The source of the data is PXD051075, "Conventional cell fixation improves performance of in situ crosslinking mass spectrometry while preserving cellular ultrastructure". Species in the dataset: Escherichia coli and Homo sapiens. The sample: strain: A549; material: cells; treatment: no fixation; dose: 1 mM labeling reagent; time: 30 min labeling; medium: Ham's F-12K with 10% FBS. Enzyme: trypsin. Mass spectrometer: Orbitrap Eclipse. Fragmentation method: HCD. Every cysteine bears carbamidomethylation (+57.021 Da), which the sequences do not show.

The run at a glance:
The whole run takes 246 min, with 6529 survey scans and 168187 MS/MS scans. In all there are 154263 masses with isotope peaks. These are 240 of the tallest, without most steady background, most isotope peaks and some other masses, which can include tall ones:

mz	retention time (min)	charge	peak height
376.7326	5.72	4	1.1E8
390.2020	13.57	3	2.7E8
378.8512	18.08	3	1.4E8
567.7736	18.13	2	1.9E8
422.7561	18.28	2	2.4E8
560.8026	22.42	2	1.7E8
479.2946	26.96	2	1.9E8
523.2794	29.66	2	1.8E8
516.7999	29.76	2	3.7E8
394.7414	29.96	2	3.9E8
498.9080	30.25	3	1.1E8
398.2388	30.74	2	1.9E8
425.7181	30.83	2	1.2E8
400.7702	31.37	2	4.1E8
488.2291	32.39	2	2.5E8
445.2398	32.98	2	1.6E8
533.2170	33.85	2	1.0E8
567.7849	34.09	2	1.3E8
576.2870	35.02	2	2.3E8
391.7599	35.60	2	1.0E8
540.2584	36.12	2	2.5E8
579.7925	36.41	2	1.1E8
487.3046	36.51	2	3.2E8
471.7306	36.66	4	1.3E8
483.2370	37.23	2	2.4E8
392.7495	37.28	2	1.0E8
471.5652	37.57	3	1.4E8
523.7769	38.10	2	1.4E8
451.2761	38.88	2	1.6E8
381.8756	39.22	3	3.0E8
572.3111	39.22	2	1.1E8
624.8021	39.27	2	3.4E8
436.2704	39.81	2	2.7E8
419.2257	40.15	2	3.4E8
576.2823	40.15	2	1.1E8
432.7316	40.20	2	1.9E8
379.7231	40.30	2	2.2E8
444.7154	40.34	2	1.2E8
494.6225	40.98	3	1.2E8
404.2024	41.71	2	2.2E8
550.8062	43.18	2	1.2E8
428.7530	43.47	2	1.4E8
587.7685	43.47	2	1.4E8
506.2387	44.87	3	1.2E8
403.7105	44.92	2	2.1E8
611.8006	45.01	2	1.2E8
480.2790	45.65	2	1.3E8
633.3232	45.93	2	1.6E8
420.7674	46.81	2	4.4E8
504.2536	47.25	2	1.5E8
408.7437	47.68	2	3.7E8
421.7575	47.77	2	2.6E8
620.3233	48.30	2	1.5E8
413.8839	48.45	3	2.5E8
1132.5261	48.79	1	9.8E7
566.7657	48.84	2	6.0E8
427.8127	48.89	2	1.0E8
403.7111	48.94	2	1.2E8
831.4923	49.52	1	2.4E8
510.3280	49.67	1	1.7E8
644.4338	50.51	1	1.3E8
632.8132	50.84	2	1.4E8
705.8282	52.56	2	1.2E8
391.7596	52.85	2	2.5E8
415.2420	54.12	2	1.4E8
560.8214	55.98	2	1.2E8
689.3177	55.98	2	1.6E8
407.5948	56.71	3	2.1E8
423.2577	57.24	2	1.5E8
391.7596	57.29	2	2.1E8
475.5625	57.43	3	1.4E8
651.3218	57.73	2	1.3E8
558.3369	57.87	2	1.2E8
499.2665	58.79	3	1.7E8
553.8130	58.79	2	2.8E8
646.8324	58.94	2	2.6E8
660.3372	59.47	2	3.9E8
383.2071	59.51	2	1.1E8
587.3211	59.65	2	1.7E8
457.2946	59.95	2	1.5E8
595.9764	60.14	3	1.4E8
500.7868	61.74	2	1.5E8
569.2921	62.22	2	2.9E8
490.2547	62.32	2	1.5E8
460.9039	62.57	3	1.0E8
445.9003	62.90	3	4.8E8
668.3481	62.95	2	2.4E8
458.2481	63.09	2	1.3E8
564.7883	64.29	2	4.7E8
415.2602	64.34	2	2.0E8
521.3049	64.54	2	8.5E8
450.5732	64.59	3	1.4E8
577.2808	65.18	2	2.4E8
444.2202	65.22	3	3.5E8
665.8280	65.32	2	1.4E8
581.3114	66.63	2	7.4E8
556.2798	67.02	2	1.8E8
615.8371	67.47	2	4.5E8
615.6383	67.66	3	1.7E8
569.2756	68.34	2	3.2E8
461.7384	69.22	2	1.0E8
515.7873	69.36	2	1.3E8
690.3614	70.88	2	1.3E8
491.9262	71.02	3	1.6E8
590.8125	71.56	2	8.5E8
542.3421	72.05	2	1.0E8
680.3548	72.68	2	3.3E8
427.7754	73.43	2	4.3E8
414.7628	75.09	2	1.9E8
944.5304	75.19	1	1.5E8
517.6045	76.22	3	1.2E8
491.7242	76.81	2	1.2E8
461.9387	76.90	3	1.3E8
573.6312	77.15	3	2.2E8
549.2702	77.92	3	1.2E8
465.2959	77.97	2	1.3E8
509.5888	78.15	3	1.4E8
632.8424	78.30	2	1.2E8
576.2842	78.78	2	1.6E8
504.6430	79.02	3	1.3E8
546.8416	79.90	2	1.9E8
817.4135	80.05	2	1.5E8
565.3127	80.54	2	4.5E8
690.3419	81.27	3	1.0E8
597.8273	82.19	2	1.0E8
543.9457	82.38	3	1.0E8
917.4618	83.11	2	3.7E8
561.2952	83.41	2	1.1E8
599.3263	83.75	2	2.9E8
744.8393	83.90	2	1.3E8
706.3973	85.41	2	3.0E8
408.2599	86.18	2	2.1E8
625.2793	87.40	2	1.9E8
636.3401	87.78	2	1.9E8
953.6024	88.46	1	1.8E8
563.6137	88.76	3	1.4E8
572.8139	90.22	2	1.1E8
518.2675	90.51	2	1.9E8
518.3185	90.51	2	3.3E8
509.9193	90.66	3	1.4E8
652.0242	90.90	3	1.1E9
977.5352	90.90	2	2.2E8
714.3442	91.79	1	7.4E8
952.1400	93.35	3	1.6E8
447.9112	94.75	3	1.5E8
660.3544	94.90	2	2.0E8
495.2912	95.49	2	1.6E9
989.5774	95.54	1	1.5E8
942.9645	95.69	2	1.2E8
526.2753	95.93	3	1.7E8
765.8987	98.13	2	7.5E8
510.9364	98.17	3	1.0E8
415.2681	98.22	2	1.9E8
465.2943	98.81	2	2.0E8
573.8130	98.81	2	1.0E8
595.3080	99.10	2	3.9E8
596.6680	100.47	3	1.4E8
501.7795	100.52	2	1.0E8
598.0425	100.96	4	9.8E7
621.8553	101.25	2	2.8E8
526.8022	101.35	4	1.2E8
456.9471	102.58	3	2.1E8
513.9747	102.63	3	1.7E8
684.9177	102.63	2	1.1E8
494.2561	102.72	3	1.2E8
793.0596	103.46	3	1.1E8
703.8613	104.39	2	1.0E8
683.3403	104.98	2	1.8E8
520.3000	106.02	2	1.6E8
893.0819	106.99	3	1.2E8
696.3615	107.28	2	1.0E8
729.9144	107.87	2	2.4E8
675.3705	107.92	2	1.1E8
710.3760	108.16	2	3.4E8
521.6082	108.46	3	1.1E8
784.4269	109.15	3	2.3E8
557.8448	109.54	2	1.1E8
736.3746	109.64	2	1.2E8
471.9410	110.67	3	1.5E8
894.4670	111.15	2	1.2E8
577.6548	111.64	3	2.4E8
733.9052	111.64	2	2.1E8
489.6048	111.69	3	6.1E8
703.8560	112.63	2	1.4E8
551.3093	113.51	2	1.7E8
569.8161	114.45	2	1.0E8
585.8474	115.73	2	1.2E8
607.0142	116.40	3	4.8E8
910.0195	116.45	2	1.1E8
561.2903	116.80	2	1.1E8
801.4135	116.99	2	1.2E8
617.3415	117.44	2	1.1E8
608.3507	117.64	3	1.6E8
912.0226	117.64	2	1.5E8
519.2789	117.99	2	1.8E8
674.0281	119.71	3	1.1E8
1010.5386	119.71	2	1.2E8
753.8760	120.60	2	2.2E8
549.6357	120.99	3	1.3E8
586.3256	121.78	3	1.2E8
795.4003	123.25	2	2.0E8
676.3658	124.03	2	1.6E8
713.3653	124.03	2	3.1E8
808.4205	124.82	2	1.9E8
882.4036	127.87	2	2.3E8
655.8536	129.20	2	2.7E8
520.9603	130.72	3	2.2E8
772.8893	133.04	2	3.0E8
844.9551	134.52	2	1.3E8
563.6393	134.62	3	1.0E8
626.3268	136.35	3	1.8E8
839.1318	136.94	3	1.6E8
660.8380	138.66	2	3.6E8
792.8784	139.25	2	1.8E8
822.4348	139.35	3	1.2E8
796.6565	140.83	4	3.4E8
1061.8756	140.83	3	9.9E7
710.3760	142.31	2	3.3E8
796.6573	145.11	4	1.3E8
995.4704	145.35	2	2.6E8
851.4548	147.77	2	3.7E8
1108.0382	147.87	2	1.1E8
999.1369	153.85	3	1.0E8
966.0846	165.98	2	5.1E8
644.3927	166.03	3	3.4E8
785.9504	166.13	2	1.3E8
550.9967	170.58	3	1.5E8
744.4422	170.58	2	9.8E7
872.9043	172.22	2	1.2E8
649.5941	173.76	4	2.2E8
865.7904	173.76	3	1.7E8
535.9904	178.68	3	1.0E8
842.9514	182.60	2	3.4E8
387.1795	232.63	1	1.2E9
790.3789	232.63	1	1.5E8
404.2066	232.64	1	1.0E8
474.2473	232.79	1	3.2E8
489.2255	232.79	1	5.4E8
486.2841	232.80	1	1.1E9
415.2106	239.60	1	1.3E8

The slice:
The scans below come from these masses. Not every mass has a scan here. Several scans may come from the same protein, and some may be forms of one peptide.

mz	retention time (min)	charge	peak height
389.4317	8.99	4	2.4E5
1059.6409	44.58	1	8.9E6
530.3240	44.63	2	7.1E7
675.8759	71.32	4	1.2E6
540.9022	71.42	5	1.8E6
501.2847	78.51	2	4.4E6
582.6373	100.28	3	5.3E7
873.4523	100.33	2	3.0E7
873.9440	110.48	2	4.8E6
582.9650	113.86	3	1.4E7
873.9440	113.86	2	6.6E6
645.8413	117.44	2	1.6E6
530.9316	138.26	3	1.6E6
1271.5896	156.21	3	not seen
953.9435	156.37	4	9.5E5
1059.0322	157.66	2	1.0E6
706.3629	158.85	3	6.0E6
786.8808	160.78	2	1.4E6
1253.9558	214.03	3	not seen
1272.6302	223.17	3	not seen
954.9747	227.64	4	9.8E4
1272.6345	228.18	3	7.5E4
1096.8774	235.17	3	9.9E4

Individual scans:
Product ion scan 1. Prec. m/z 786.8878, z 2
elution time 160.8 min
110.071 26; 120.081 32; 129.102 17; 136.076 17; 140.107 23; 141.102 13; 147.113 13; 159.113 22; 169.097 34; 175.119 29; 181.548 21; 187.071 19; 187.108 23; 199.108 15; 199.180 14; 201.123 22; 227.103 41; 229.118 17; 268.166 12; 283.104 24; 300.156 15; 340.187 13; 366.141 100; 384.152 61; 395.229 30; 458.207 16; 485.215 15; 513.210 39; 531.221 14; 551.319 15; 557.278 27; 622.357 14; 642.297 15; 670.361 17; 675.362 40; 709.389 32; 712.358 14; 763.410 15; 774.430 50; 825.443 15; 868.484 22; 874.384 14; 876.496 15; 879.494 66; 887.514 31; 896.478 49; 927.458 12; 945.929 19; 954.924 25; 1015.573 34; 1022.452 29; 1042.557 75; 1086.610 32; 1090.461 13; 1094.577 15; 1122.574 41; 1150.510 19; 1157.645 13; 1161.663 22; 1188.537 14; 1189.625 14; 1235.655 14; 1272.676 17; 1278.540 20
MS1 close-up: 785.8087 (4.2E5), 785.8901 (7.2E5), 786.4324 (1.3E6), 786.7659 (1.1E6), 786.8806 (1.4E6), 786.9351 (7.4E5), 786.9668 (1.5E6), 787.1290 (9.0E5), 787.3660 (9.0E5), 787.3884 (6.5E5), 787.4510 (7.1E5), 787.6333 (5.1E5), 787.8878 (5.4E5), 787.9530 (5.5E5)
Assigned peaks: 147.113 y1 +K; 395.229 y3 +FT; 551.319 y5 +GV; 622.357 y6 +A; 709.389 y7 +S; 879.494 y9 +GL; 1042.557 y10 +Y; 1189.625 y11 +F; 283.104 b3 +AN[Ammonia-loss]N; 384.152 b4 +T; 531.221 b5 +F; 1022.452 b10; 129.102 y1-H2O; 366.141 b4-H2O; 513.210 b5-H2O; 120.081 Imm-F; 136.076 Imm-Y
Candidates:
#1 AN[Ammonia-loss]NTFYGLSAGVFTK - unlikely, 35%
#2 ANN[Ammonia-loss]TFYGLSAGVFTK - unlikely, 35%
Too few site-determining ions to place the modification firmly.

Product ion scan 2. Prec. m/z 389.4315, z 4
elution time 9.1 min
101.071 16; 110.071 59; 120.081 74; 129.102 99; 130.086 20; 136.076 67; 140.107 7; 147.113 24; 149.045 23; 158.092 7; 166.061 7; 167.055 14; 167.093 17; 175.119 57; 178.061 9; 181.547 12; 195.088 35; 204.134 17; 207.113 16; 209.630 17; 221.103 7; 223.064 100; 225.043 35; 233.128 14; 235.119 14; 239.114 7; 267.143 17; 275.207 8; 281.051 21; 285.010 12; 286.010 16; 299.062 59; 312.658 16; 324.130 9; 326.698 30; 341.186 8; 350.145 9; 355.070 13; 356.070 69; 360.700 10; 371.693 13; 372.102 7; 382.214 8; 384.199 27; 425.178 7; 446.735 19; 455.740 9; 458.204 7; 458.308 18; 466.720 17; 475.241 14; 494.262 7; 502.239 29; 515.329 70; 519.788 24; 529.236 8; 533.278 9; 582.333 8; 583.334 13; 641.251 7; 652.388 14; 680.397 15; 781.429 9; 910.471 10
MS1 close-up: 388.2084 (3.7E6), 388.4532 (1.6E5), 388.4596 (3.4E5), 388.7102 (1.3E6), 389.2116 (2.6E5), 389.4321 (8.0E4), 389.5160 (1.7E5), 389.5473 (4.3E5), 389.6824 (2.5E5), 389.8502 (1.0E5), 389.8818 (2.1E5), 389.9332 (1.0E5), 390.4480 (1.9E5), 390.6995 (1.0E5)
Assigned peaks: 175.119 y1 +R; 209.630 y3(2+) +SR; 533.278 y4 +N[Deamidated]; 267.143 y4(2+); 384.199 y6(2+) +PH; 158.092 y1-NH3; 207.113 a2; 110.071 Imm-H; 120.081 Imm-F
Candidates:
#1 FSETHADPHN[Deamidated]SRR - possible, 55%

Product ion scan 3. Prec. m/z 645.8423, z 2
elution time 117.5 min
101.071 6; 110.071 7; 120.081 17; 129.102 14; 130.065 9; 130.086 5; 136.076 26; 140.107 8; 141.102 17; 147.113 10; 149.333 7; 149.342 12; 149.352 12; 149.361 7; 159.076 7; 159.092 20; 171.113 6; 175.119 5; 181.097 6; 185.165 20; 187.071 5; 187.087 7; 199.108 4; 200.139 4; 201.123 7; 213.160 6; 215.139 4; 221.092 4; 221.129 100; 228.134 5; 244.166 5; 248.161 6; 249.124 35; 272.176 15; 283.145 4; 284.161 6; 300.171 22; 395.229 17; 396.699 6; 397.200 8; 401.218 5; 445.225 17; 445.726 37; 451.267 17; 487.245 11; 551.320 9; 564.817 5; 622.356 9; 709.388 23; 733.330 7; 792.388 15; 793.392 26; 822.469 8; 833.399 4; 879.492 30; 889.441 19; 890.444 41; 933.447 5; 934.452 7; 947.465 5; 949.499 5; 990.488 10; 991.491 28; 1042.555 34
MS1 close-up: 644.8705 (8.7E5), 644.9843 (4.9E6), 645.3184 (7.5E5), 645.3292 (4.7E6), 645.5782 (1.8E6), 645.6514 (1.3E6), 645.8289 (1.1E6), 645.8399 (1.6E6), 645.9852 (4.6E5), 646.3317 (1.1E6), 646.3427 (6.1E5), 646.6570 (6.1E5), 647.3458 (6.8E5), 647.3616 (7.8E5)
Assigned peaks: 147.113 y1 +K; 248.161 y2 +T; 395.229 y3 +F; 551.320 y5 +GV; 622.356 y6 +A; 709.388 y7 +S; 822.469 y8 +L; 879.492 y9 +G; 1042.555 y10 +Y; 249.124 b2 +TF; 129.102 y1-H2O; 130.086 y1-NH3; 221.129 a2; 228.134 internal AGV; 120.081 Imm-F; 136.076 Imm-Y
Candidates:
#1 TFYGLSAGVFTK - confident, 99%

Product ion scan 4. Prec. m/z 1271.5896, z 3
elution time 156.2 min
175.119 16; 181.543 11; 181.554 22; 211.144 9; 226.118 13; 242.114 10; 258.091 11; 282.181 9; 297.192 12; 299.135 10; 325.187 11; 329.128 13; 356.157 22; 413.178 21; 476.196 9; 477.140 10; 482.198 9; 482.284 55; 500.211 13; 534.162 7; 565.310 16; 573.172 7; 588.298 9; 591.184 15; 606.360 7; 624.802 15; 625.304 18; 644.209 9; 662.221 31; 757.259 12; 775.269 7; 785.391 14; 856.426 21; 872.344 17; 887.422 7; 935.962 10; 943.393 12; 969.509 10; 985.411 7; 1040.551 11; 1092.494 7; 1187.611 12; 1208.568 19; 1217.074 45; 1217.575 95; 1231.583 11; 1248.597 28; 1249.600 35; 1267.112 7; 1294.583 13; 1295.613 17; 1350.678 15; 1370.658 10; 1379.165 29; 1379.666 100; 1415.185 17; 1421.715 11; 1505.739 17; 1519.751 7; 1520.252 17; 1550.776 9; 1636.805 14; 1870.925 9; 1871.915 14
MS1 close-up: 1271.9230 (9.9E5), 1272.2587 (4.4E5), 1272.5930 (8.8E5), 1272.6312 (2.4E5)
Assigned peaks: 175.119 y1 +R; 482.284 y4 +GHL; 785.391 y7 +STD; 856.426 y8 +A; 969.509 y9 +L; 1040.551 y10 +A; 1187.611 y11 +F; 1350.678 y12 +Y; 1421.715 y13 +A; 1636.805 y15 +SQ; 1870.925 y17 +PH; 935.962 y17(2+); 1217.074 y22(2+); 1379.165 y26(2+); 1519.751 y29(2+) +PLA; 242.114 b3 +[Acetyl]-AAG; 299.135 b4 +G; 356.157 b5 +G; 413.178 b6 +G; 500.211 b7 +S; 775.269 b9 +CD; 985.411 b11 +PL; 1208.568 y22-NH3(2+); 1370.658 y26-NH3(2+); 482.198 b7-H2O; 757.259 b9-H2O; 226.118 internal PAG; 282.181 internal PLA; 325.187 internal PAGV; 329.128 internal PCA; 476.196 internal PCAF; 1217.575 y22(2+) iso1; 1520.252 y29(2+) iso1; 1871.915 y17 iso1
Candidates:
#1 [Acetyl]-AAGGGGSCDPLAPAGVPCAFSPHSQAYFALASTDGHLR - confident, 99%

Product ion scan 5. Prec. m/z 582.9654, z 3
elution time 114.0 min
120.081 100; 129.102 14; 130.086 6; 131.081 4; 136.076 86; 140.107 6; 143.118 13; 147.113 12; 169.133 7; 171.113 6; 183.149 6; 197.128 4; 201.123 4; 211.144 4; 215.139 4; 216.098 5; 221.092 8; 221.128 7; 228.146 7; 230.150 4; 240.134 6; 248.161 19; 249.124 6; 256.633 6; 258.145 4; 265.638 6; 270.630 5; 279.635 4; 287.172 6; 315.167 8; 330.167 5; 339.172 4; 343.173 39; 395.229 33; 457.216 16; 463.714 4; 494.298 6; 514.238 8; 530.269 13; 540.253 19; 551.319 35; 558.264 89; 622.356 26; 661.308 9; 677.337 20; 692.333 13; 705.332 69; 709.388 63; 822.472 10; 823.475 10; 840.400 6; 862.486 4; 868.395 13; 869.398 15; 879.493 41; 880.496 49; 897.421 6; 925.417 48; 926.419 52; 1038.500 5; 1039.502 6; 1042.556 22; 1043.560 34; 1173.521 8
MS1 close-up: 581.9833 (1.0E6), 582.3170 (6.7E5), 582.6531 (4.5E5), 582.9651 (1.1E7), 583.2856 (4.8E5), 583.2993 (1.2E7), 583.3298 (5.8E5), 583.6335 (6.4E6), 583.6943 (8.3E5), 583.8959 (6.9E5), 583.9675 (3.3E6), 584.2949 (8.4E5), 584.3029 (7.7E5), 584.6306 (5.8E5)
Compared with scan 3, the neutral mass is about 456.20 Da heavier. Recurring here: scan 3's y2, y3, y5, y6, y7, y8, y9 and y10. Shifted by that mass: that scan's b2 to 705.332 (b6 here).
Assigned peaks: 147.113 y1 +K; 248.161 y2 +T; 395.229 y3 +F; 494.298 y4 +V; 551.319 y5 +G; 622.356 y6 +A; 709.388 y7 +S; 822.472 y8 +L; 879.493 y9 +G; 1042.556 y10 +Y; 228.146 b2 +RA; 343.173 b3 +N[Deamidated]; 457.216 b4 +N; 558.264 b5 +T; 279.635 b5(2+); 705.332 b6 +F; 868.395 b7 +Y; 925.417 b8 +G; 1038.500 b9 +L; 129.102 y1-H2O; 130.086 y1-NH3; 230.150 y2-H2O; 540.253 b5-H2O; 270.630 b5-H2O(2+); 530.269 a5; 677.337 a6; 840.400 a7; 897.421 a8; 143.118 internal GL-CO; 171.113 internal GL; 201.123 internal LS; 216.098 internal NT; 221.092 internal YG; 221.128 internal TF-CO; 240.134 internal GLS-H2O; 249.124 internal TF; 258.145 internal GLS; 315.167 internal SAGV; 120.081 Imm-F; 136.076 Imm-Y; 823.475 y8 iso1; 926.419 b8 iso1; 1039.502 b9 iso1
Candidates:
#1 RAN[Deamidated]NTFYGLSAGVFTK - probable, 95%

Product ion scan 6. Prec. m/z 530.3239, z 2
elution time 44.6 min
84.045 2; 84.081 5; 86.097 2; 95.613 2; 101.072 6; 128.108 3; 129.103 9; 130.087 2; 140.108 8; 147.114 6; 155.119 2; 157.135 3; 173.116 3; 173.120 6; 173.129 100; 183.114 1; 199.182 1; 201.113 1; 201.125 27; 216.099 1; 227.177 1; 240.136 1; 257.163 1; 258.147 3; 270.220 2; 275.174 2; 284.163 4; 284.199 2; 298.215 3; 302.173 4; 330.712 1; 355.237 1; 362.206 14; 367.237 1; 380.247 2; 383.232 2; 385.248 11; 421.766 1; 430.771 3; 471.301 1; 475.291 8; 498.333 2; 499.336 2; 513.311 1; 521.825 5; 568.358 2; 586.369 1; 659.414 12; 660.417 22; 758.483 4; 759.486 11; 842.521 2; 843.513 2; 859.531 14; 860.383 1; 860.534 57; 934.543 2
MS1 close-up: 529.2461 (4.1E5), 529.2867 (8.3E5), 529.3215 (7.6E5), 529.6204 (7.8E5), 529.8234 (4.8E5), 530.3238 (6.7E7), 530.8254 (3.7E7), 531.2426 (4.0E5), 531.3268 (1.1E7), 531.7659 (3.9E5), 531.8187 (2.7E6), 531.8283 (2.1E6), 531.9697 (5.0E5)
Assigned peaks: 147.114 y1 +K; 275.174 y2 +Q; 362.206 y3 +S; 475.291 y4 +I; 659.414 y5 +K[Propionyl]; 758.483 y6 +V; 859.531 y7 +T; 201.125 b2 +TV; 302.173 b3 +T; 129.103 y1-H2O; 130.087 y1-NH3; 257.163 y2-H2O; 258.147 y2-NH3; 183.114 b2-H2O; 284.163 b3-H2O; 383.232 b4-H2O; 173.129 a2; 216.099 internal SQ; 270.220 internal K[Propionyl]I-CO; 284.199 internal VK[Propionyl]; 298.215 internal K[Propionyl]I; 367.237 internal TVK[Propionyl]-H2O; 385.248 internal TVK[Propionyl]; 498.333 internal TVK[Propionyl]I; 84.045 Imm-Q-NH3; 84.081 Imm-K-NH3; 86.097 Imm-L/I; 101.072 Imm-Q
Candidates:
#1 TVTVK[Propionyl]ISQK - probable, 90%

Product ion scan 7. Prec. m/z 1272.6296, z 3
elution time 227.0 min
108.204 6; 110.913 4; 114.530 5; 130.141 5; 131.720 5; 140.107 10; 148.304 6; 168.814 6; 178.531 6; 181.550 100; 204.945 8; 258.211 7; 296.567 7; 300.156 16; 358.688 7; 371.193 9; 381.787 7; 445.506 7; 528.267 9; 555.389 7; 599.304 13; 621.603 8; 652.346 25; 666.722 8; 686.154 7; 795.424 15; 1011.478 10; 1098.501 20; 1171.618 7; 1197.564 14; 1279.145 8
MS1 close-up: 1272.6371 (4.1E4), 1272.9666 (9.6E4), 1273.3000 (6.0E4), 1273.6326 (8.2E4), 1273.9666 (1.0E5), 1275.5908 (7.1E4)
Assigned peaks: 652.346 y6; 1011.478 y9 +AQC; 1098.501 y10 +S; 1197.564 y11 +V; 528.267 b4; 599.304 b5 +A; 300.156 b5(2+); 1171.618 b11; 795.424 b7-H2O; 371.193 internal DK[Propionyl]A
Candidates:
#1 DIDK[Propionyl]AITISSALQAGTVWVNCYGVVSAQCPFGGFK - possible, 40%

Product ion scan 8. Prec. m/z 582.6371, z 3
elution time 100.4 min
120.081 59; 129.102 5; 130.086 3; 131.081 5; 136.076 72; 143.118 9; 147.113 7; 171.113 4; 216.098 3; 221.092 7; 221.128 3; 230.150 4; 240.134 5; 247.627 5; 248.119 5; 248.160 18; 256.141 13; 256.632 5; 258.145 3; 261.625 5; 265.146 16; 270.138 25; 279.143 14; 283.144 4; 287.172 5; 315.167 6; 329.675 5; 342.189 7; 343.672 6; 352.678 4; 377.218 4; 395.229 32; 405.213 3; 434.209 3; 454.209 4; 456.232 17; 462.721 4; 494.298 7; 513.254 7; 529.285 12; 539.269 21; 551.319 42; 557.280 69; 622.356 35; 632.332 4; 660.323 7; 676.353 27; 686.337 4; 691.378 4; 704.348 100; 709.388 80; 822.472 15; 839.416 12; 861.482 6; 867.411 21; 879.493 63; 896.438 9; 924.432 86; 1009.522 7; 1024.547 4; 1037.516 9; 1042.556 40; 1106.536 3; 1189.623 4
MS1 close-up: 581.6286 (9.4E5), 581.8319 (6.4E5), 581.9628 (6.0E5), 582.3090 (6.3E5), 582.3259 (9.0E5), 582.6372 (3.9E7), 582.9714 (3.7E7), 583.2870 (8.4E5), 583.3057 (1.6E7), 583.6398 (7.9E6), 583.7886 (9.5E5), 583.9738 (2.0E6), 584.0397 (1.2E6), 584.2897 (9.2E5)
Relative to scan 5, this peptide measures about 0.98 Da lighter. The peaks in common include that scan's y3, y4, y5, y6, y7, y8, y9 and y10. Shifted by that mass, divided by the ion's charge: that scan's b3 to 342.189, b4 to 456.232, b5 to 557.280, b5(2+) to 279.143, b6 to 704.348.
Assigned peaks: 147.113 y1 +K; 248.160 y2 +T; 395.229 y3 +F; 494.298 y4 +V; 551.319 y5 +G; 622.356 y6 +A; 709.388 y7 +S; 822.472 y8 +L; 879.493 y9 +G; 1042.556 y10 +Y; 1189.623 y11 +F; 342.189 b3 +RAN; 456.232 b4 +N; 557.280 b5 +T; 279.143 b5(2+); 704.348 b6 +F; 352.678 b6(2+); 867.411 b7 +Y; 434.209 b7(2+); 924.432 b8 +G; 462.721 b8(2+); 1037.516 b9 +L; 129.102 y1-H2O; 130.086 y1-NH3; 230.150 y2-H2O; 377.218 y3-H2O; 691.378 y7-H2O; 861.482 y9-H2O; 1024.547 y10-H2O; 539.269 b5-H2O; 270.138 b5-H2O(2+); 686.337 b6-H2O; 343.672 b6-H2O(2+); 454.209 b8-NH3(2+); 1106.536 b10-H2O; 529.285 a5; 676.353 a6; 839.416 a7; 896.438 a8; 1009.522 a9; 143.118 internal GL-CO; 171.113 internal GL; 216.098 internal NT; 221.092 internal YG; 240.134 internal GLS-H2O; 258.145 internal GLS; 315.167 internal SAGV; 405.213 internal GVFT; 120.081 Imm-F; 136.076 Imm-Y
Candidates:
#1 RANNTFYGLSAGVFTK - confident, 99%

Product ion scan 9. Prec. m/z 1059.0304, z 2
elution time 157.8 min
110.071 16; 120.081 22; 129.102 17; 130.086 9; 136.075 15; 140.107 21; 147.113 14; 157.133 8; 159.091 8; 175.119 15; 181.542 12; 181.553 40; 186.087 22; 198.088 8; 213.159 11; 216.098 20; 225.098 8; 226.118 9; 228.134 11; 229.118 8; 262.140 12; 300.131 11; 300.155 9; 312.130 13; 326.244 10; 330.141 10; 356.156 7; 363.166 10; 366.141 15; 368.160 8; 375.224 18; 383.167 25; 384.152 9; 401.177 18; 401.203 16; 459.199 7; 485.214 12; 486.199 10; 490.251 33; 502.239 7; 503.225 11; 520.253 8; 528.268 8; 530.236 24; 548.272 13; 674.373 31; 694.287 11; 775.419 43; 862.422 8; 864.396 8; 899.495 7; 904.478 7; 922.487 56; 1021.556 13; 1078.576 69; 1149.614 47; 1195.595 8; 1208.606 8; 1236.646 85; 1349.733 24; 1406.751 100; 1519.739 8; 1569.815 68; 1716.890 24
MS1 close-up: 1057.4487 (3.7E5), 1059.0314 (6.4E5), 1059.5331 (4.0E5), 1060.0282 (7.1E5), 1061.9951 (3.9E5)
Assigned peaks: 147.113 y1 +K; 262.140 y2 +D; 375.224 y3 +I; 490.251 y4 +D; 674.373 y5 +K[Propionyl]; 775.419 y6 +T; 922.487 y7 +F; 1021.556 y8 +V; 1078.576 y9 +G; 1149.614 y10 +A; 1236.646 y11 +S; 1349.733 y12 +L; 1406.751 y13 +G; 1569.815 y14 +Y; 1716.890 y15 +F; 186.087 b2 +AN; 300.131 b3 +N; 401.177 b4 +T; 129.102 y1-H2O; 130.086 y1-NH3; 904.478 y7-H2O; 383.167 b4-H2O; 384.152 b4-NH3; 530.236 b5-H2O; 694.287 b6-NH3; 864.396 b8-NH3; 198.088 internal NT-H2O; 216.098 internal NT; 228.134 internal AGV; 229.118 internal DI; 300.155 internal K[Propionyl]D; 312.130 internal NNT-H2O; 330.141 internal NNT; 363.166 internal NTF; 368.160 internal FYG; 401.203 internal TK[Propionyl]D; 528.268 internal K[Propionyl]DID; 548.272 internal FTK[Propionyl]D; 120.081 Imm-F; 136.075 Imm-Y
Candidates:
#1 ANNTFYGLSAGVFTK[Propionyl]DIDK - probable, 90%

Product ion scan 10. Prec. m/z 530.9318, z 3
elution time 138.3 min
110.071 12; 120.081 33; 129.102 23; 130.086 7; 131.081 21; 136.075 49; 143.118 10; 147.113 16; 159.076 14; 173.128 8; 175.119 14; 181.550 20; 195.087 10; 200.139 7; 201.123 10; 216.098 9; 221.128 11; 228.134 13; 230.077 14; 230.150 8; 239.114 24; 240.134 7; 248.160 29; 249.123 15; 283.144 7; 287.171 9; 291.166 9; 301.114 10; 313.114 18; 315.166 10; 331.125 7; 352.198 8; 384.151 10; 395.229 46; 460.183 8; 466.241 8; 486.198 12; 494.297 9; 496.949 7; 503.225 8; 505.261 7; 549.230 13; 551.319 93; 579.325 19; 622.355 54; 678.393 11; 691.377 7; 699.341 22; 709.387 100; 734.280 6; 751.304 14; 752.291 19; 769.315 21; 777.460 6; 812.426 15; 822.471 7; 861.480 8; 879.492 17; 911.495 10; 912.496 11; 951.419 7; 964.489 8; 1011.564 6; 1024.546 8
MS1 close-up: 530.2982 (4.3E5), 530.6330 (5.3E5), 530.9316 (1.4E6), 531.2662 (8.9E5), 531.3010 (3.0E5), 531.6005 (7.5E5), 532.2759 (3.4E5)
Against scan 5, the neutral mass is about 156.10 Da lighter. Recurring here: that scan's y2, y3, y4, y5, y6, y7, y8 and y9. Shifted by that mass: scan 5's b4 to 301.114 (b3 here), b6 to 549.230 (b5 here), b8 to 769.315 (b7 here).
Assigned peaks: 147.113 y1 +K; 248.160 y2 +T; 395.229 y3 +F; 494.297 y4 +V; 551.319 y5 +G; 622.355 y6 +A; 709.387 y7 +S; 822.471 y8 +L; 879.492 y9 +G; 301.114 b3 +AN[Deamidated]N; 549.230 b5 +TF; 769.315 b7 +YG; 129.102 y1-H2O; 130.086 y1-NH3; 230.150 y2-H2O; 691.377 y7-H2O; 861.480 y9-H2O; 1024.546 y10-H2O; 384.151 b4-H2O; 751.304 b7-H2O; 752.291 b7-NH3; 951.419 b9-H2O; 159.076 a2; 173.128 internal LS-CO; 201.123 internal LS; 216.098 internal NT; 221.128 internal TF-CO; 228.134 internal AGV; 230.077 internal N[Deamidated]N; 249.123 internal TF; 313.114 internal N[Deamidated]NT-H2O; 315.166 internal SAGV; 331.125 internal N[Deamidated]NT; 120.081 Imm-F; 136.075 Imm-Y
Candidates:
#1 AN[Deamidated]NTFYGLSAGVFTK - likely, 70%
#2 ANN[Deamidated]TFYGLSAGVFTK - unlikely, 30%
Too few site-determining ions to place the modification firmly.

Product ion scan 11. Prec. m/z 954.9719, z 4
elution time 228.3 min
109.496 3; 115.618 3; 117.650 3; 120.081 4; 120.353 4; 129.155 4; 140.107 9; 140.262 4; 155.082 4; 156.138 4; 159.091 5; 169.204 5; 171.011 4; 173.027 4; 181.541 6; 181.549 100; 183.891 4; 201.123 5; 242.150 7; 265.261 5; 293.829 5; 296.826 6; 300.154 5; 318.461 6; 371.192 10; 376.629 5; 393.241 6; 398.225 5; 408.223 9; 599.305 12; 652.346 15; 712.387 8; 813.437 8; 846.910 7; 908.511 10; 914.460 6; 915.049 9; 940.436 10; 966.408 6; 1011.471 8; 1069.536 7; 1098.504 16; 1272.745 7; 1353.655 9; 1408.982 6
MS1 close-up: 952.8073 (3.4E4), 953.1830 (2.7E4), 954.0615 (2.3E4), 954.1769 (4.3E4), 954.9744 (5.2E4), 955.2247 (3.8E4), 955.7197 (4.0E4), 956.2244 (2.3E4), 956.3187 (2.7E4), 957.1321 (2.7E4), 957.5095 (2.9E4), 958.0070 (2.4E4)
Assigned peaks: 408.223 y4; 652.346 y6 +PF; 940.436 y8 +QC; 1011.471 y9 +A; 1098.504 y10 +S; 1353.655 y13 +GVV; 599.305 b5; 300.154 b5(2+); 712.387 b6 +I; 813.437 b7 +T; 908.511 b8-H2O; 201.123 a2; 371.192 internal DK[Propionyl]A; 120.081 Imm-F; 159.091 Imm-W
Candidates:
#1 DIDK[Propionyl]AITISSALQAGTVWVN[Deamidated]CYGVVSAQCPFGGFK - unlikely, 25%
#2 DIDK[Propionyl]AITISSALQ[Deamidated]AGTVWVNCYGVVSAQCPFGGFK - unlikely, 5%
#3 DIDK[Propionyl]AITISSALQAGTVWVNCYGVVSAQCPFGGFK isolated at M+1 - unlikely, 5%
The 1 Da shift has two readings: isotope or deamidation.

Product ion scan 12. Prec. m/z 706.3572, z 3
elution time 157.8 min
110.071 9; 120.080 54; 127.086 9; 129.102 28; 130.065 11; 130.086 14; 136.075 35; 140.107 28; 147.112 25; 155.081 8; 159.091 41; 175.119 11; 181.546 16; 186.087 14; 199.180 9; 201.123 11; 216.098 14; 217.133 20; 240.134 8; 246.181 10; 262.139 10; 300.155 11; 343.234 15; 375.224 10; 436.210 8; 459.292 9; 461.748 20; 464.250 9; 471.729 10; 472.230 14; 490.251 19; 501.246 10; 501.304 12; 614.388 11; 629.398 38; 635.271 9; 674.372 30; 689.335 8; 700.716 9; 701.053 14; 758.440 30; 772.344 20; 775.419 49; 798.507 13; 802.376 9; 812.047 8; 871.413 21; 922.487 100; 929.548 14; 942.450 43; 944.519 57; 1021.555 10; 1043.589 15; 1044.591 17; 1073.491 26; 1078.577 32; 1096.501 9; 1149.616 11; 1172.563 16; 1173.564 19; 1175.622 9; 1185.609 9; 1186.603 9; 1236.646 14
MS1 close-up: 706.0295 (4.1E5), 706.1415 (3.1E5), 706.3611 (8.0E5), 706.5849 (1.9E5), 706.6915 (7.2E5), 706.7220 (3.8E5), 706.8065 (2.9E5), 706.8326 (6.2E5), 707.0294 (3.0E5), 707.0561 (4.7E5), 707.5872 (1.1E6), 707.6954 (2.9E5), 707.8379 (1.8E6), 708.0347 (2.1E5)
The same neutral mass as scan 9, in a different charge state and at about the same time. Shared peaks include that scan's y4, y5, y6, y7, y8, y9, y10 and y11.
Assigned peaks: 147.112 y1 +K; 262.139 y2 +D; 375.224 y3 +I; 490.251 y4 +D; 674.372 y5 +K[Propionyl]; 775.419 y6 +T; 922.487 y7 +F; 461.748 y7(2+); 1021.555 y8 +V; 1078.577 y9 +G; 1149.616 y10 +A; 1236.646 y11 +S; 186.087 b2 +AN; 1096.501 b11; 129.102 y1-H2O; 130.086 y1-NH3; 216.098 internal SAG; 120.080 Imm-F; 136.075 Imm-Y
Candidates:
#1 ANNTFYGLSAGVFTK[Propionyl]DIDK - probable, 90%

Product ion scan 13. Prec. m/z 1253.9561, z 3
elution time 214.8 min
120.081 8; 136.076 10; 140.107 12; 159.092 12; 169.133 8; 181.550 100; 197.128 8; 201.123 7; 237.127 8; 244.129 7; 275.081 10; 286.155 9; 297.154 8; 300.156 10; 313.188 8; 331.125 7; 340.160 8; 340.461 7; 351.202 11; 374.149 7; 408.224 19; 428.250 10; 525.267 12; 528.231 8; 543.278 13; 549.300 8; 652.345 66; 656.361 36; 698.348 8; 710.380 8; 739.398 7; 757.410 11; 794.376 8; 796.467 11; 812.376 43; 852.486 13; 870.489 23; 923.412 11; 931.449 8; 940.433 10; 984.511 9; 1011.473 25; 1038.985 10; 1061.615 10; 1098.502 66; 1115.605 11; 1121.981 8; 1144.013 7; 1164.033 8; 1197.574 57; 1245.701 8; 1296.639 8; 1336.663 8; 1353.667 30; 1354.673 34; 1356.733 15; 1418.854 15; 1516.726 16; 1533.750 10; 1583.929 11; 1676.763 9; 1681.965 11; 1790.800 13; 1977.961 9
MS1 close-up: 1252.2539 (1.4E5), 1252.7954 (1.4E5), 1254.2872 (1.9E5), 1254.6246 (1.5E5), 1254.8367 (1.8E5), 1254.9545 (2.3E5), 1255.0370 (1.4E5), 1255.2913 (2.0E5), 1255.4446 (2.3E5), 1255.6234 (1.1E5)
Assigned peaks: 351.202 y3 +GFK; 408.224 y4 +G; 652.345 y6 +PF; 812.376 y7 +C; 940.433 y8 +Q; 1011.473 y9 +A; 1098.502 y10 +S; 1197.574 y11 +V; 1296.639 y12 +V; 1353.667 y13 +G; 1516.726 y14 +Y; 1676.763 y15 +C; 1790.800 y16 +N; 543.278 b5; 656.361 b6 +I; 757.410 b7 +T; 870.489 b8 +I; 1115.605 b11 +SSA; 1356.733 b13 +LQ; 923.412 y8-NH3; 525.267 b5-H2O; 739.398 b7-H2O; 852.486 b8-H2O; 549.300 b11-H2O(2+); 201.123 a2; 244.129 internal DK; 275.081 internal NC; 286.155 internal VW; 313.188 internal ALQ; 374.149 internal VNC; 428.250 internal IDKA; 120.081 Imm-F; 136.076 Imm-Y; 159.092 Imm-W; 1354.673 y13 iso1
Candidates:
#1 DIDKAITISSALQAGTVWVNCYGVVSAQCPFGGFK - confident, 99%

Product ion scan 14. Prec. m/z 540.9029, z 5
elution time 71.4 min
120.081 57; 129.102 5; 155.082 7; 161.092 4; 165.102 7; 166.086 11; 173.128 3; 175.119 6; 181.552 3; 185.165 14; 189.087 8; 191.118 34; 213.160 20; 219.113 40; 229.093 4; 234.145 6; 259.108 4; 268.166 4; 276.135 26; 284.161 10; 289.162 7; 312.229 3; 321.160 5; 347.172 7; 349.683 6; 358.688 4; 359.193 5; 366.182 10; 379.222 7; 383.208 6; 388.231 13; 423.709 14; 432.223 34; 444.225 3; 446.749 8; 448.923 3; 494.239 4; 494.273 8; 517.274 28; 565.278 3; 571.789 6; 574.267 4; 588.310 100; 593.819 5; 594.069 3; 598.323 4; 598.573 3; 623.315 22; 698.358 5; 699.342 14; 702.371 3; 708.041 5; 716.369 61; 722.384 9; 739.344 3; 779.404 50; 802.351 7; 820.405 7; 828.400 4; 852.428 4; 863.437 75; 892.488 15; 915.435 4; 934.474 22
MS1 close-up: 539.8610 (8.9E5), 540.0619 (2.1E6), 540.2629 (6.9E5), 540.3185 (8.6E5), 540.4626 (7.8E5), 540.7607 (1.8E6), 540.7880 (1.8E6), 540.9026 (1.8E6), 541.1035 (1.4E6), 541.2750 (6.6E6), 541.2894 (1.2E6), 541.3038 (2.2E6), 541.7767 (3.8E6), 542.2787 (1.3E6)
Assigned peaks: 234.145 y2 +SK; 820.405 y7; 571.789 y10(2+) +PPQ; 708.041 y20(3+); 213.160 b2 +VL; 312.229 b3 +V; 129.102 y1-H2O; 185.165 a2
Candidates:
#1 VLVPGIPGHHAAIKPAPPQTEQVESK - possible, 60%
Apparently also in the isolation window: FAFQAEVNR (2+), giving 175.119 y1; 219.113 b2; 289.162 y2; 366.182 b3; 388.231 y3; 494.239 b4; 517.274 y4; 565.278 b5; 588.310 y5; 716.369 y6; 863.437 y7; 934.474 y8

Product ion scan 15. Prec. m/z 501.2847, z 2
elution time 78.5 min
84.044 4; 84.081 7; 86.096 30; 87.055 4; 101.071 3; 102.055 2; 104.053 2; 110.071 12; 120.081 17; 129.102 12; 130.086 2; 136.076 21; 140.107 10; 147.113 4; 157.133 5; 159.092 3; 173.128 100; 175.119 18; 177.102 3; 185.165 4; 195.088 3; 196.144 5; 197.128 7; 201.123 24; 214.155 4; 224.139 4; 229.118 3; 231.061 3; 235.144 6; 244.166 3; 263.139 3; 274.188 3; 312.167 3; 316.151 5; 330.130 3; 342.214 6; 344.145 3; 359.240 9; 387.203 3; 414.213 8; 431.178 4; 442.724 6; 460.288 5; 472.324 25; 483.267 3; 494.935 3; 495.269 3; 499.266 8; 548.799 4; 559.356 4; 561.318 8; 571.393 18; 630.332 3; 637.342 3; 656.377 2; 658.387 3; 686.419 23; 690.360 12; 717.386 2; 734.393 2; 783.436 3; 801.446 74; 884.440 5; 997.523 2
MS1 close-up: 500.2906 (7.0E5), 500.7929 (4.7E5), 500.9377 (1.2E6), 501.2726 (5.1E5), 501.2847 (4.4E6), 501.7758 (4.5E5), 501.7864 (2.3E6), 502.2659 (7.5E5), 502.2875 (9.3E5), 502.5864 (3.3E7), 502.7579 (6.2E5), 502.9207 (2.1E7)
Assigned peaks: 175.119 y1 +R; 359.240 y2 +K[Propionyl]; 472.324 y3 +I; 571.393 y4 +V; 686.419 y5 +D; 801.446 y6 +D; 201.123 b2 +SL; 316.151 b3 +D; 431.178 b4 +D; 342.214 y2-NH3; 783.436 y6-H2O; 173.128 a2; 229.118 internal LD; 231.061 internal DD; 330.130 internal DDV; 344.145 internal LDD; 86.096 Imm-L/I
Candidates:
#1 SLDDVIK[Propionyl]R - probable, 90%

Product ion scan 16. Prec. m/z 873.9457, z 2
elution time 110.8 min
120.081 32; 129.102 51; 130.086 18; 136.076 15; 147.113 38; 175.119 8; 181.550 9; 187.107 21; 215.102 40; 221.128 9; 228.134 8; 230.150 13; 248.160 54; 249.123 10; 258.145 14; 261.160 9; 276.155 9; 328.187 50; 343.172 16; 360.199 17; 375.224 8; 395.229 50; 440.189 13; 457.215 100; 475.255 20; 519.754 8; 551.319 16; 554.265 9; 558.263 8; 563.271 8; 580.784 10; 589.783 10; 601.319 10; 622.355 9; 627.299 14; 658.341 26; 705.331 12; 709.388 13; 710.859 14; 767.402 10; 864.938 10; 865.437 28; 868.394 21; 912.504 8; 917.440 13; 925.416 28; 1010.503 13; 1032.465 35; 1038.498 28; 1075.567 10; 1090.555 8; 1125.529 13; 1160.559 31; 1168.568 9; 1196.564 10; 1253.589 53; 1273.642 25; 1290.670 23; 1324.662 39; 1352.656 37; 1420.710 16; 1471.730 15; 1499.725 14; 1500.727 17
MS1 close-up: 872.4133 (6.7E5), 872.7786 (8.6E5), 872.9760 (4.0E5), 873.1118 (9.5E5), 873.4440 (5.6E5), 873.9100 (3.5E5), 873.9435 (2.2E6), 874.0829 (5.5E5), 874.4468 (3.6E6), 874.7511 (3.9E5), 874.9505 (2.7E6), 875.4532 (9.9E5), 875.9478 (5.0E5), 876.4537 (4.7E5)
The same neutral mass as scan 5, in a different charge state, but 3 min earlier. The peaks in common include scan 5's b8, b9, y1, y2, y3, y5, y6 and y7.
Assigned peaks: 147.113 y1 +K; 248.160 y2 +T; 395.229 y3 +F; 551.319 y5 +GV; 622.355 y6 +A; 709.388 y7 +S; 1290.670 y12; 343.172 b3 +RAN[Deamidated]; 457.215 b4 +N; 558.263 b5 +T; 705.331 b6 +F; 868.394 b7 +Y; 925.416 b8 +G; 1038.498 b9 +L; 519.754 b9(2+); 1125.529 b10 +S; 563.271 b10(2+); 1196.564 b11 +A; 1253.589 b12 +G; 627.299 b12(2+); 1352.656 b13 +V; 1499.725 b14 +F; 129.102 y1-H2O; 130.086 y1-NH3; 230.150 y2-H2O; 1273.642 y12-NH3; 440.189 b4-NH3; 554.265 b10-H2O(2+); 589.783 b11-H2O(2+); 1010.503 a9; 1168.568 a11; 1324.662 a13; 1471.730 a14; 864.938 p-H2O(2+); 865.437 p-NH3(2+); 221.128 internal TF-CO; 228.134 internal AGV; 249.123 internal TF; 258.145 internal GLS; 120.081 Imm-F; 136.076 Imm-Y; 1500.727 b14 iso1
Candidates:
#1 RAN[Deamidated]NTFYGLSAGVFTK - possible, 55%
#2 RANN[Deamidated]TFYGLSAGVFTK - possible, 40%
Too few site-determining ions to place the modification firmly.

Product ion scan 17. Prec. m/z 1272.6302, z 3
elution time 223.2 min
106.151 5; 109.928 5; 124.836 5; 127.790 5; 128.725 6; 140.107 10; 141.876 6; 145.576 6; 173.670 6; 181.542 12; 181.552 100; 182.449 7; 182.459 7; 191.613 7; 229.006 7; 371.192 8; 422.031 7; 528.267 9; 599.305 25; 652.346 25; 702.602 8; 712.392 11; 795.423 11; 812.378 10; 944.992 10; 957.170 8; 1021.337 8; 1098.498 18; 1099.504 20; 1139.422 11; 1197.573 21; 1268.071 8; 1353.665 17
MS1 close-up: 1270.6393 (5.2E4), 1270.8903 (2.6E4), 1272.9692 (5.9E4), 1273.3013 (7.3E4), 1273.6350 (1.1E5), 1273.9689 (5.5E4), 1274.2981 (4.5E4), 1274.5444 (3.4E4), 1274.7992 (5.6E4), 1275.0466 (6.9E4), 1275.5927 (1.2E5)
Assigned peaks: 652.346 y6; 812.378 y7 +C; 1098.498 y10 +SAQ; 1197.573 y11 +V; 1353.665 y13 +GV; 528.267 b4; 599.305 b5 +A; 712.392 b6 +I; 795.423 b7-H2O; 371.192 internal DK[Propionyl]A; 1099.504 y10 iso1
Candidates:
#1 DIDK[Propionyl]AITISSALQAGTVWVNCYGVVSAQCPFGGFK - possible, 40%

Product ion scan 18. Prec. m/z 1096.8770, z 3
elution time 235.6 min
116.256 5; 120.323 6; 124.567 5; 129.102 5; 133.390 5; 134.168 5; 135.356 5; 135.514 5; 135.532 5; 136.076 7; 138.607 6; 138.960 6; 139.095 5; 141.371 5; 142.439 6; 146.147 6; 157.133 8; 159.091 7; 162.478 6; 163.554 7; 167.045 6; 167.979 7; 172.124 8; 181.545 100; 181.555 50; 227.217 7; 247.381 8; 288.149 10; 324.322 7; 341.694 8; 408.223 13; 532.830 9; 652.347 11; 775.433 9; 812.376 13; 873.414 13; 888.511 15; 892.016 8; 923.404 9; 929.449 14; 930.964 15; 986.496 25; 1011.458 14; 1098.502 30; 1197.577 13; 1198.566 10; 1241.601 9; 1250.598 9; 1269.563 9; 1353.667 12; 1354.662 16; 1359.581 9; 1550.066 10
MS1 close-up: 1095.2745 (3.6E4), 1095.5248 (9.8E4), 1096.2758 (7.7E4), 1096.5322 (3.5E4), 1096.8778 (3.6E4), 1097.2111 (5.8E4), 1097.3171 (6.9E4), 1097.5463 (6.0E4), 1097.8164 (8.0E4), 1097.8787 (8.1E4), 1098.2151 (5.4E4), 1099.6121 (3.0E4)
Relative to scan 13, this peptide measures about 471.24 Da lighter. Recurring here: scan 13's y4, y6, y7, y9, y10, y11 and y13.
Assigned peaks: 408.223 y4; 652.347 y6 +PF; 812.376 y7 +C; 1011.458 y9 +AQ; 1098.502 y10 +S; 1197.577 y11 +V; 1353.667 y13 +GV; 129.102 y1-H2O; 923.404 y8-NH3; 157.133 a2; 136.076 Imm-Y; 159.091 Imm-W; 1354.662 y13 iso1
Candidates:
#1 AITISSALQAGTVWVNCYGVVSAQCPFGGFK - possible, 60%

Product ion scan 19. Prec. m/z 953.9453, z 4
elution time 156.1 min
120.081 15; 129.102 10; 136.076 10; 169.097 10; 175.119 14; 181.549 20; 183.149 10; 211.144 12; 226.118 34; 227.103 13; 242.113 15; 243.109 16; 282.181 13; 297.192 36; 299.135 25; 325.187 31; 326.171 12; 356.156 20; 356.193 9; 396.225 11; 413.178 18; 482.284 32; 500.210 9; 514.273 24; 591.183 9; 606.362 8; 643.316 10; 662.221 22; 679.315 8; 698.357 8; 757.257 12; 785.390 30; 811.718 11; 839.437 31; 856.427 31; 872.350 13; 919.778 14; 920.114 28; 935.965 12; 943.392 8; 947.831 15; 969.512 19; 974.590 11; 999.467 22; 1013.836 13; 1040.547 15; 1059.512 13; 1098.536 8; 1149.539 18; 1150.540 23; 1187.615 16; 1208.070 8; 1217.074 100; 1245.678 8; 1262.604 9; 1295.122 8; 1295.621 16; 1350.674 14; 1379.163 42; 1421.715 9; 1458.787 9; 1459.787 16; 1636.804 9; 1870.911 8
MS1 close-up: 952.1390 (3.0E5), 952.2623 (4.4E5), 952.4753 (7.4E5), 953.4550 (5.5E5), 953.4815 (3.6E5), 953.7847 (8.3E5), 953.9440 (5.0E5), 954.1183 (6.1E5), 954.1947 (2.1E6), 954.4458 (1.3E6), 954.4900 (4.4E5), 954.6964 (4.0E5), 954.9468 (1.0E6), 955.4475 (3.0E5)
Same neutral mass as scan 4, at another charge and at about the same time. The peaks in common include that scan's y11, y12, y13, y15, y17, y17(2+), y22(2+) and y26(2+).
Assigned peaks: 175.119 y1 +R; 482.284 y4 +GHL; 698.357 y6 +TD; 785.390 y7 +S; 856.427 y8 +A; 969.512 y9 +L; 1040.547 y10 +A; 1187.615 y11 +F; 1350.674 y12 +Y; 1421.715 y13 +A; 1636.804 y15 +SQ; 1870.911 y17 +PH; 935.965 y17(2+); 1217.074 y22(2+); 811.718 y22(3+); 1295.122 y24(2+) +GV; 1379.163 y26(2+) +PA; 919.778 y26(3+); 242.113 b3 +[Acetyl]-AAG; 299.135 b4 +G; 356.156 b5 +G; 413.178 b6 +G; 500.210 b7 +S; 1208.070 y22-H2O(2+); 757.257 b9-H2O; 169.097 internal AP; 183.149 internal PL-CO; 211.144 internal PL; 226.118 internal PAG; 243.109 internal AGGG; 282.181 internal PLA; 325.187 internal PAGV; 326.171 internal DPL; 120.081 Imm-F; 136.076 Imm-Y; 920.114 y26(3+) iso1; 1295.621 y24(2+) iso1
Candidates:
#1 [Acetyl]-AAGGGGSCDPLAPAGVPCAFSPHSQAYFALASTDGHLR - confident, 99%

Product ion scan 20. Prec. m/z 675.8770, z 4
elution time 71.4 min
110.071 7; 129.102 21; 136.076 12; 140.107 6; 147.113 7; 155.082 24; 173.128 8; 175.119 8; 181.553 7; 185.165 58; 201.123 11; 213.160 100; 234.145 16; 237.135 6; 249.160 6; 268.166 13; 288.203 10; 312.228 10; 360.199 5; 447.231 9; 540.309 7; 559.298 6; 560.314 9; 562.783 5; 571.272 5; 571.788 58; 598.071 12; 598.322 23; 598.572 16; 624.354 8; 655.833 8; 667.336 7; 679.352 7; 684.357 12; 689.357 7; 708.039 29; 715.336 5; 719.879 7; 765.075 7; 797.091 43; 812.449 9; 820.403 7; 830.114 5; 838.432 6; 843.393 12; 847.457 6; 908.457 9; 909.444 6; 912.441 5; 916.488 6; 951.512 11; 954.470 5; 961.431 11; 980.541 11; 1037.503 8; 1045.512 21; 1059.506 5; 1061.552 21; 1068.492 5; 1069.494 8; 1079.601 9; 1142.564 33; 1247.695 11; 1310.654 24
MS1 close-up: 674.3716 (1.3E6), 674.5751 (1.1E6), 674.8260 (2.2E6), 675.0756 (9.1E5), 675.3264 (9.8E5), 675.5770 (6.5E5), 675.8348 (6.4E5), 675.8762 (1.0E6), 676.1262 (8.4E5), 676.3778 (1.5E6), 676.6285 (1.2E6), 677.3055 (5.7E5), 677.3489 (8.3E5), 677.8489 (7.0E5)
Assigned peaks: 147.113 y1 +K; 234.145 y2 +S; 820.403 y7; 1045.512 y9 +PQ; 1142.564 y10 +P; 571.788 y10(2+); 1310.654 y12 +PA; 655.833 y12(2+); 719.879 y13(2+) +K; 847.457 y16(2+) +AAI; 1061.552 y20(2+); 708.039 y20(3+); 797.091 y23(3+) +PGI; 598.071 y23(4+); 830.114 y24(3+) +V; 213.160 b2 +VL; 312.228 b3 +V; 129.102 y1-H2O; 562.783 y10-H2O(2+); 185.165 a2; 155.082 internal PG; 268.166 internal PGI; 559.298 internal PGIPGH; 571.272 internal PGHHAA; 110.071 Imm-H; 598.322 y23(4+) iso1; 598.572 y23(4+) iso2
Candidates:
#1 VLVPGIPGHHAAIKPAPPQTEQVESK - probable, 90%
Apparently also in the isolation window: RIEGSGDQIDTYELSGGAR (3+), giving 175.119 y1; 360.199 y4; 447.231 y5; 560.314 y6; 689.357 y7; 715.336 b7; 843.393 b8; 1068.492 y10

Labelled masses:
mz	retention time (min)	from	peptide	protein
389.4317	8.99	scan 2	FSETHADPHN[Deamidated]SRR (uncertain)	SCD, if the peptide is right
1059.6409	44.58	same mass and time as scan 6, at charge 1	TVTVK[Propionyl]ISQK	ALDH1A1
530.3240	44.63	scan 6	TVTVK[Propionyl]ISQK	ALDH1A1
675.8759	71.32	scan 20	VLVPGIPGHHAAIKPAPPQTEQVESK	WDR43
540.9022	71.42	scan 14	VLVPGIPGHHAAIKPAPPQTEQVESK (uncertain)	WDR43, if the peptide is right
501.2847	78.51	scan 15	SLDDVIK[Propionyl]R	ALDH1A1
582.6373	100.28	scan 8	RANNTFYGLSAGVFTK	ALDH1A1
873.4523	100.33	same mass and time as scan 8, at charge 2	RANNTFYGLSAGVFTK	ALDH1A1
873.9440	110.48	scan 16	RAN[Deamidated]NTFYGLSAGVFTK (site uncertain)	ALDH1A1
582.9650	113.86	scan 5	RAN[Deamidated]NTFYGLSAGVFTK	ALDH1A1
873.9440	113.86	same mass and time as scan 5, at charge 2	RAN[Deamidated]NTFYGLSAGVFTK	ALDH1A1
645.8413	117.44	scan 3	TFYGLSAGVFTK	ALDH1A1
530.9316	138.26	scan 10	AN[Deamidated]NTFYGLSAGVFTK (site uncertain)	ALDH1A1
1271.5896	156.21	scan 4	[Acetyl]-AAGGGGSCDPLAPAGVPCAFSPHSQAYFALASTDGHLR	WDR43
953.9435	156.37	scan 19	[Acetyl]-AAGGGGSCDPLAPAGVPCAFSPHSQAYFALASTDGHLR	WDR43
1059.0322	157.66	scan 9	ANNTFYGLSAGVFTK[Propionyl]DIDK	ALDH1A1
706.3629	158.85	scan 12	ANNTFYGLSAGVFTK[Propionyl]DIDK	ALDH1A1
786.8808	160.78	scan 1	AN[Ammonia-loss]NTFYGLSAGVFTK (only a guess)	ALDH1A1, if the peptide is right
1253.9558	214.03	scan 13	DIDKAITISSALQAGTVWVNCYGVVSAQCPFGGFK	ALDH1A1
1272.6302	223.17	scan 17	DIDK[Propionyl]AITISSALQAGTVWVNCYGVVSAQCPFGGFK (only a guess)	ALDH1A1, if the peptide is right
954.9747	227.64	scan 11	DIDK[Propionyl]AITISSALQAGTVWVN[Deamidated]CYGVVSAQCPFGGFK (only a guess)	ALDH1A1, if the peptide is right
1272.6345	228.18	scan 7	DIDK[Propionyl]AITISSALQAGTVWVNCYGVVSAQCPFGGFK (only a guess)	ALDH1A1, if the peptide is right
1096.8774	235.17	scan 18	AITISSALQAGTVWVNCYGVVSAQCPFGGFK (uncertain)	ALDH1A1, if the peptide is right

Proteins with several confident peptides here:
- Scans 3, 5, 6, 8, 9, 10, 12, 13, 15 and 16: 7 peptides of Aldehyde dehydrogenase 1A1 (ALDH1A1, P00352). These scans cover residues 413-470 and 491-499 of its 501 residues. Scans 1, 7, 11, 17 and 18 may belong here too.
- Scans 4, 19 and 20: 2 peptides of WD repeat-containing protein 43 (WDR43, Q15061). These scans cover residues 2-39 and 403-428 of its 677 residues. Scan 14 may belong here too.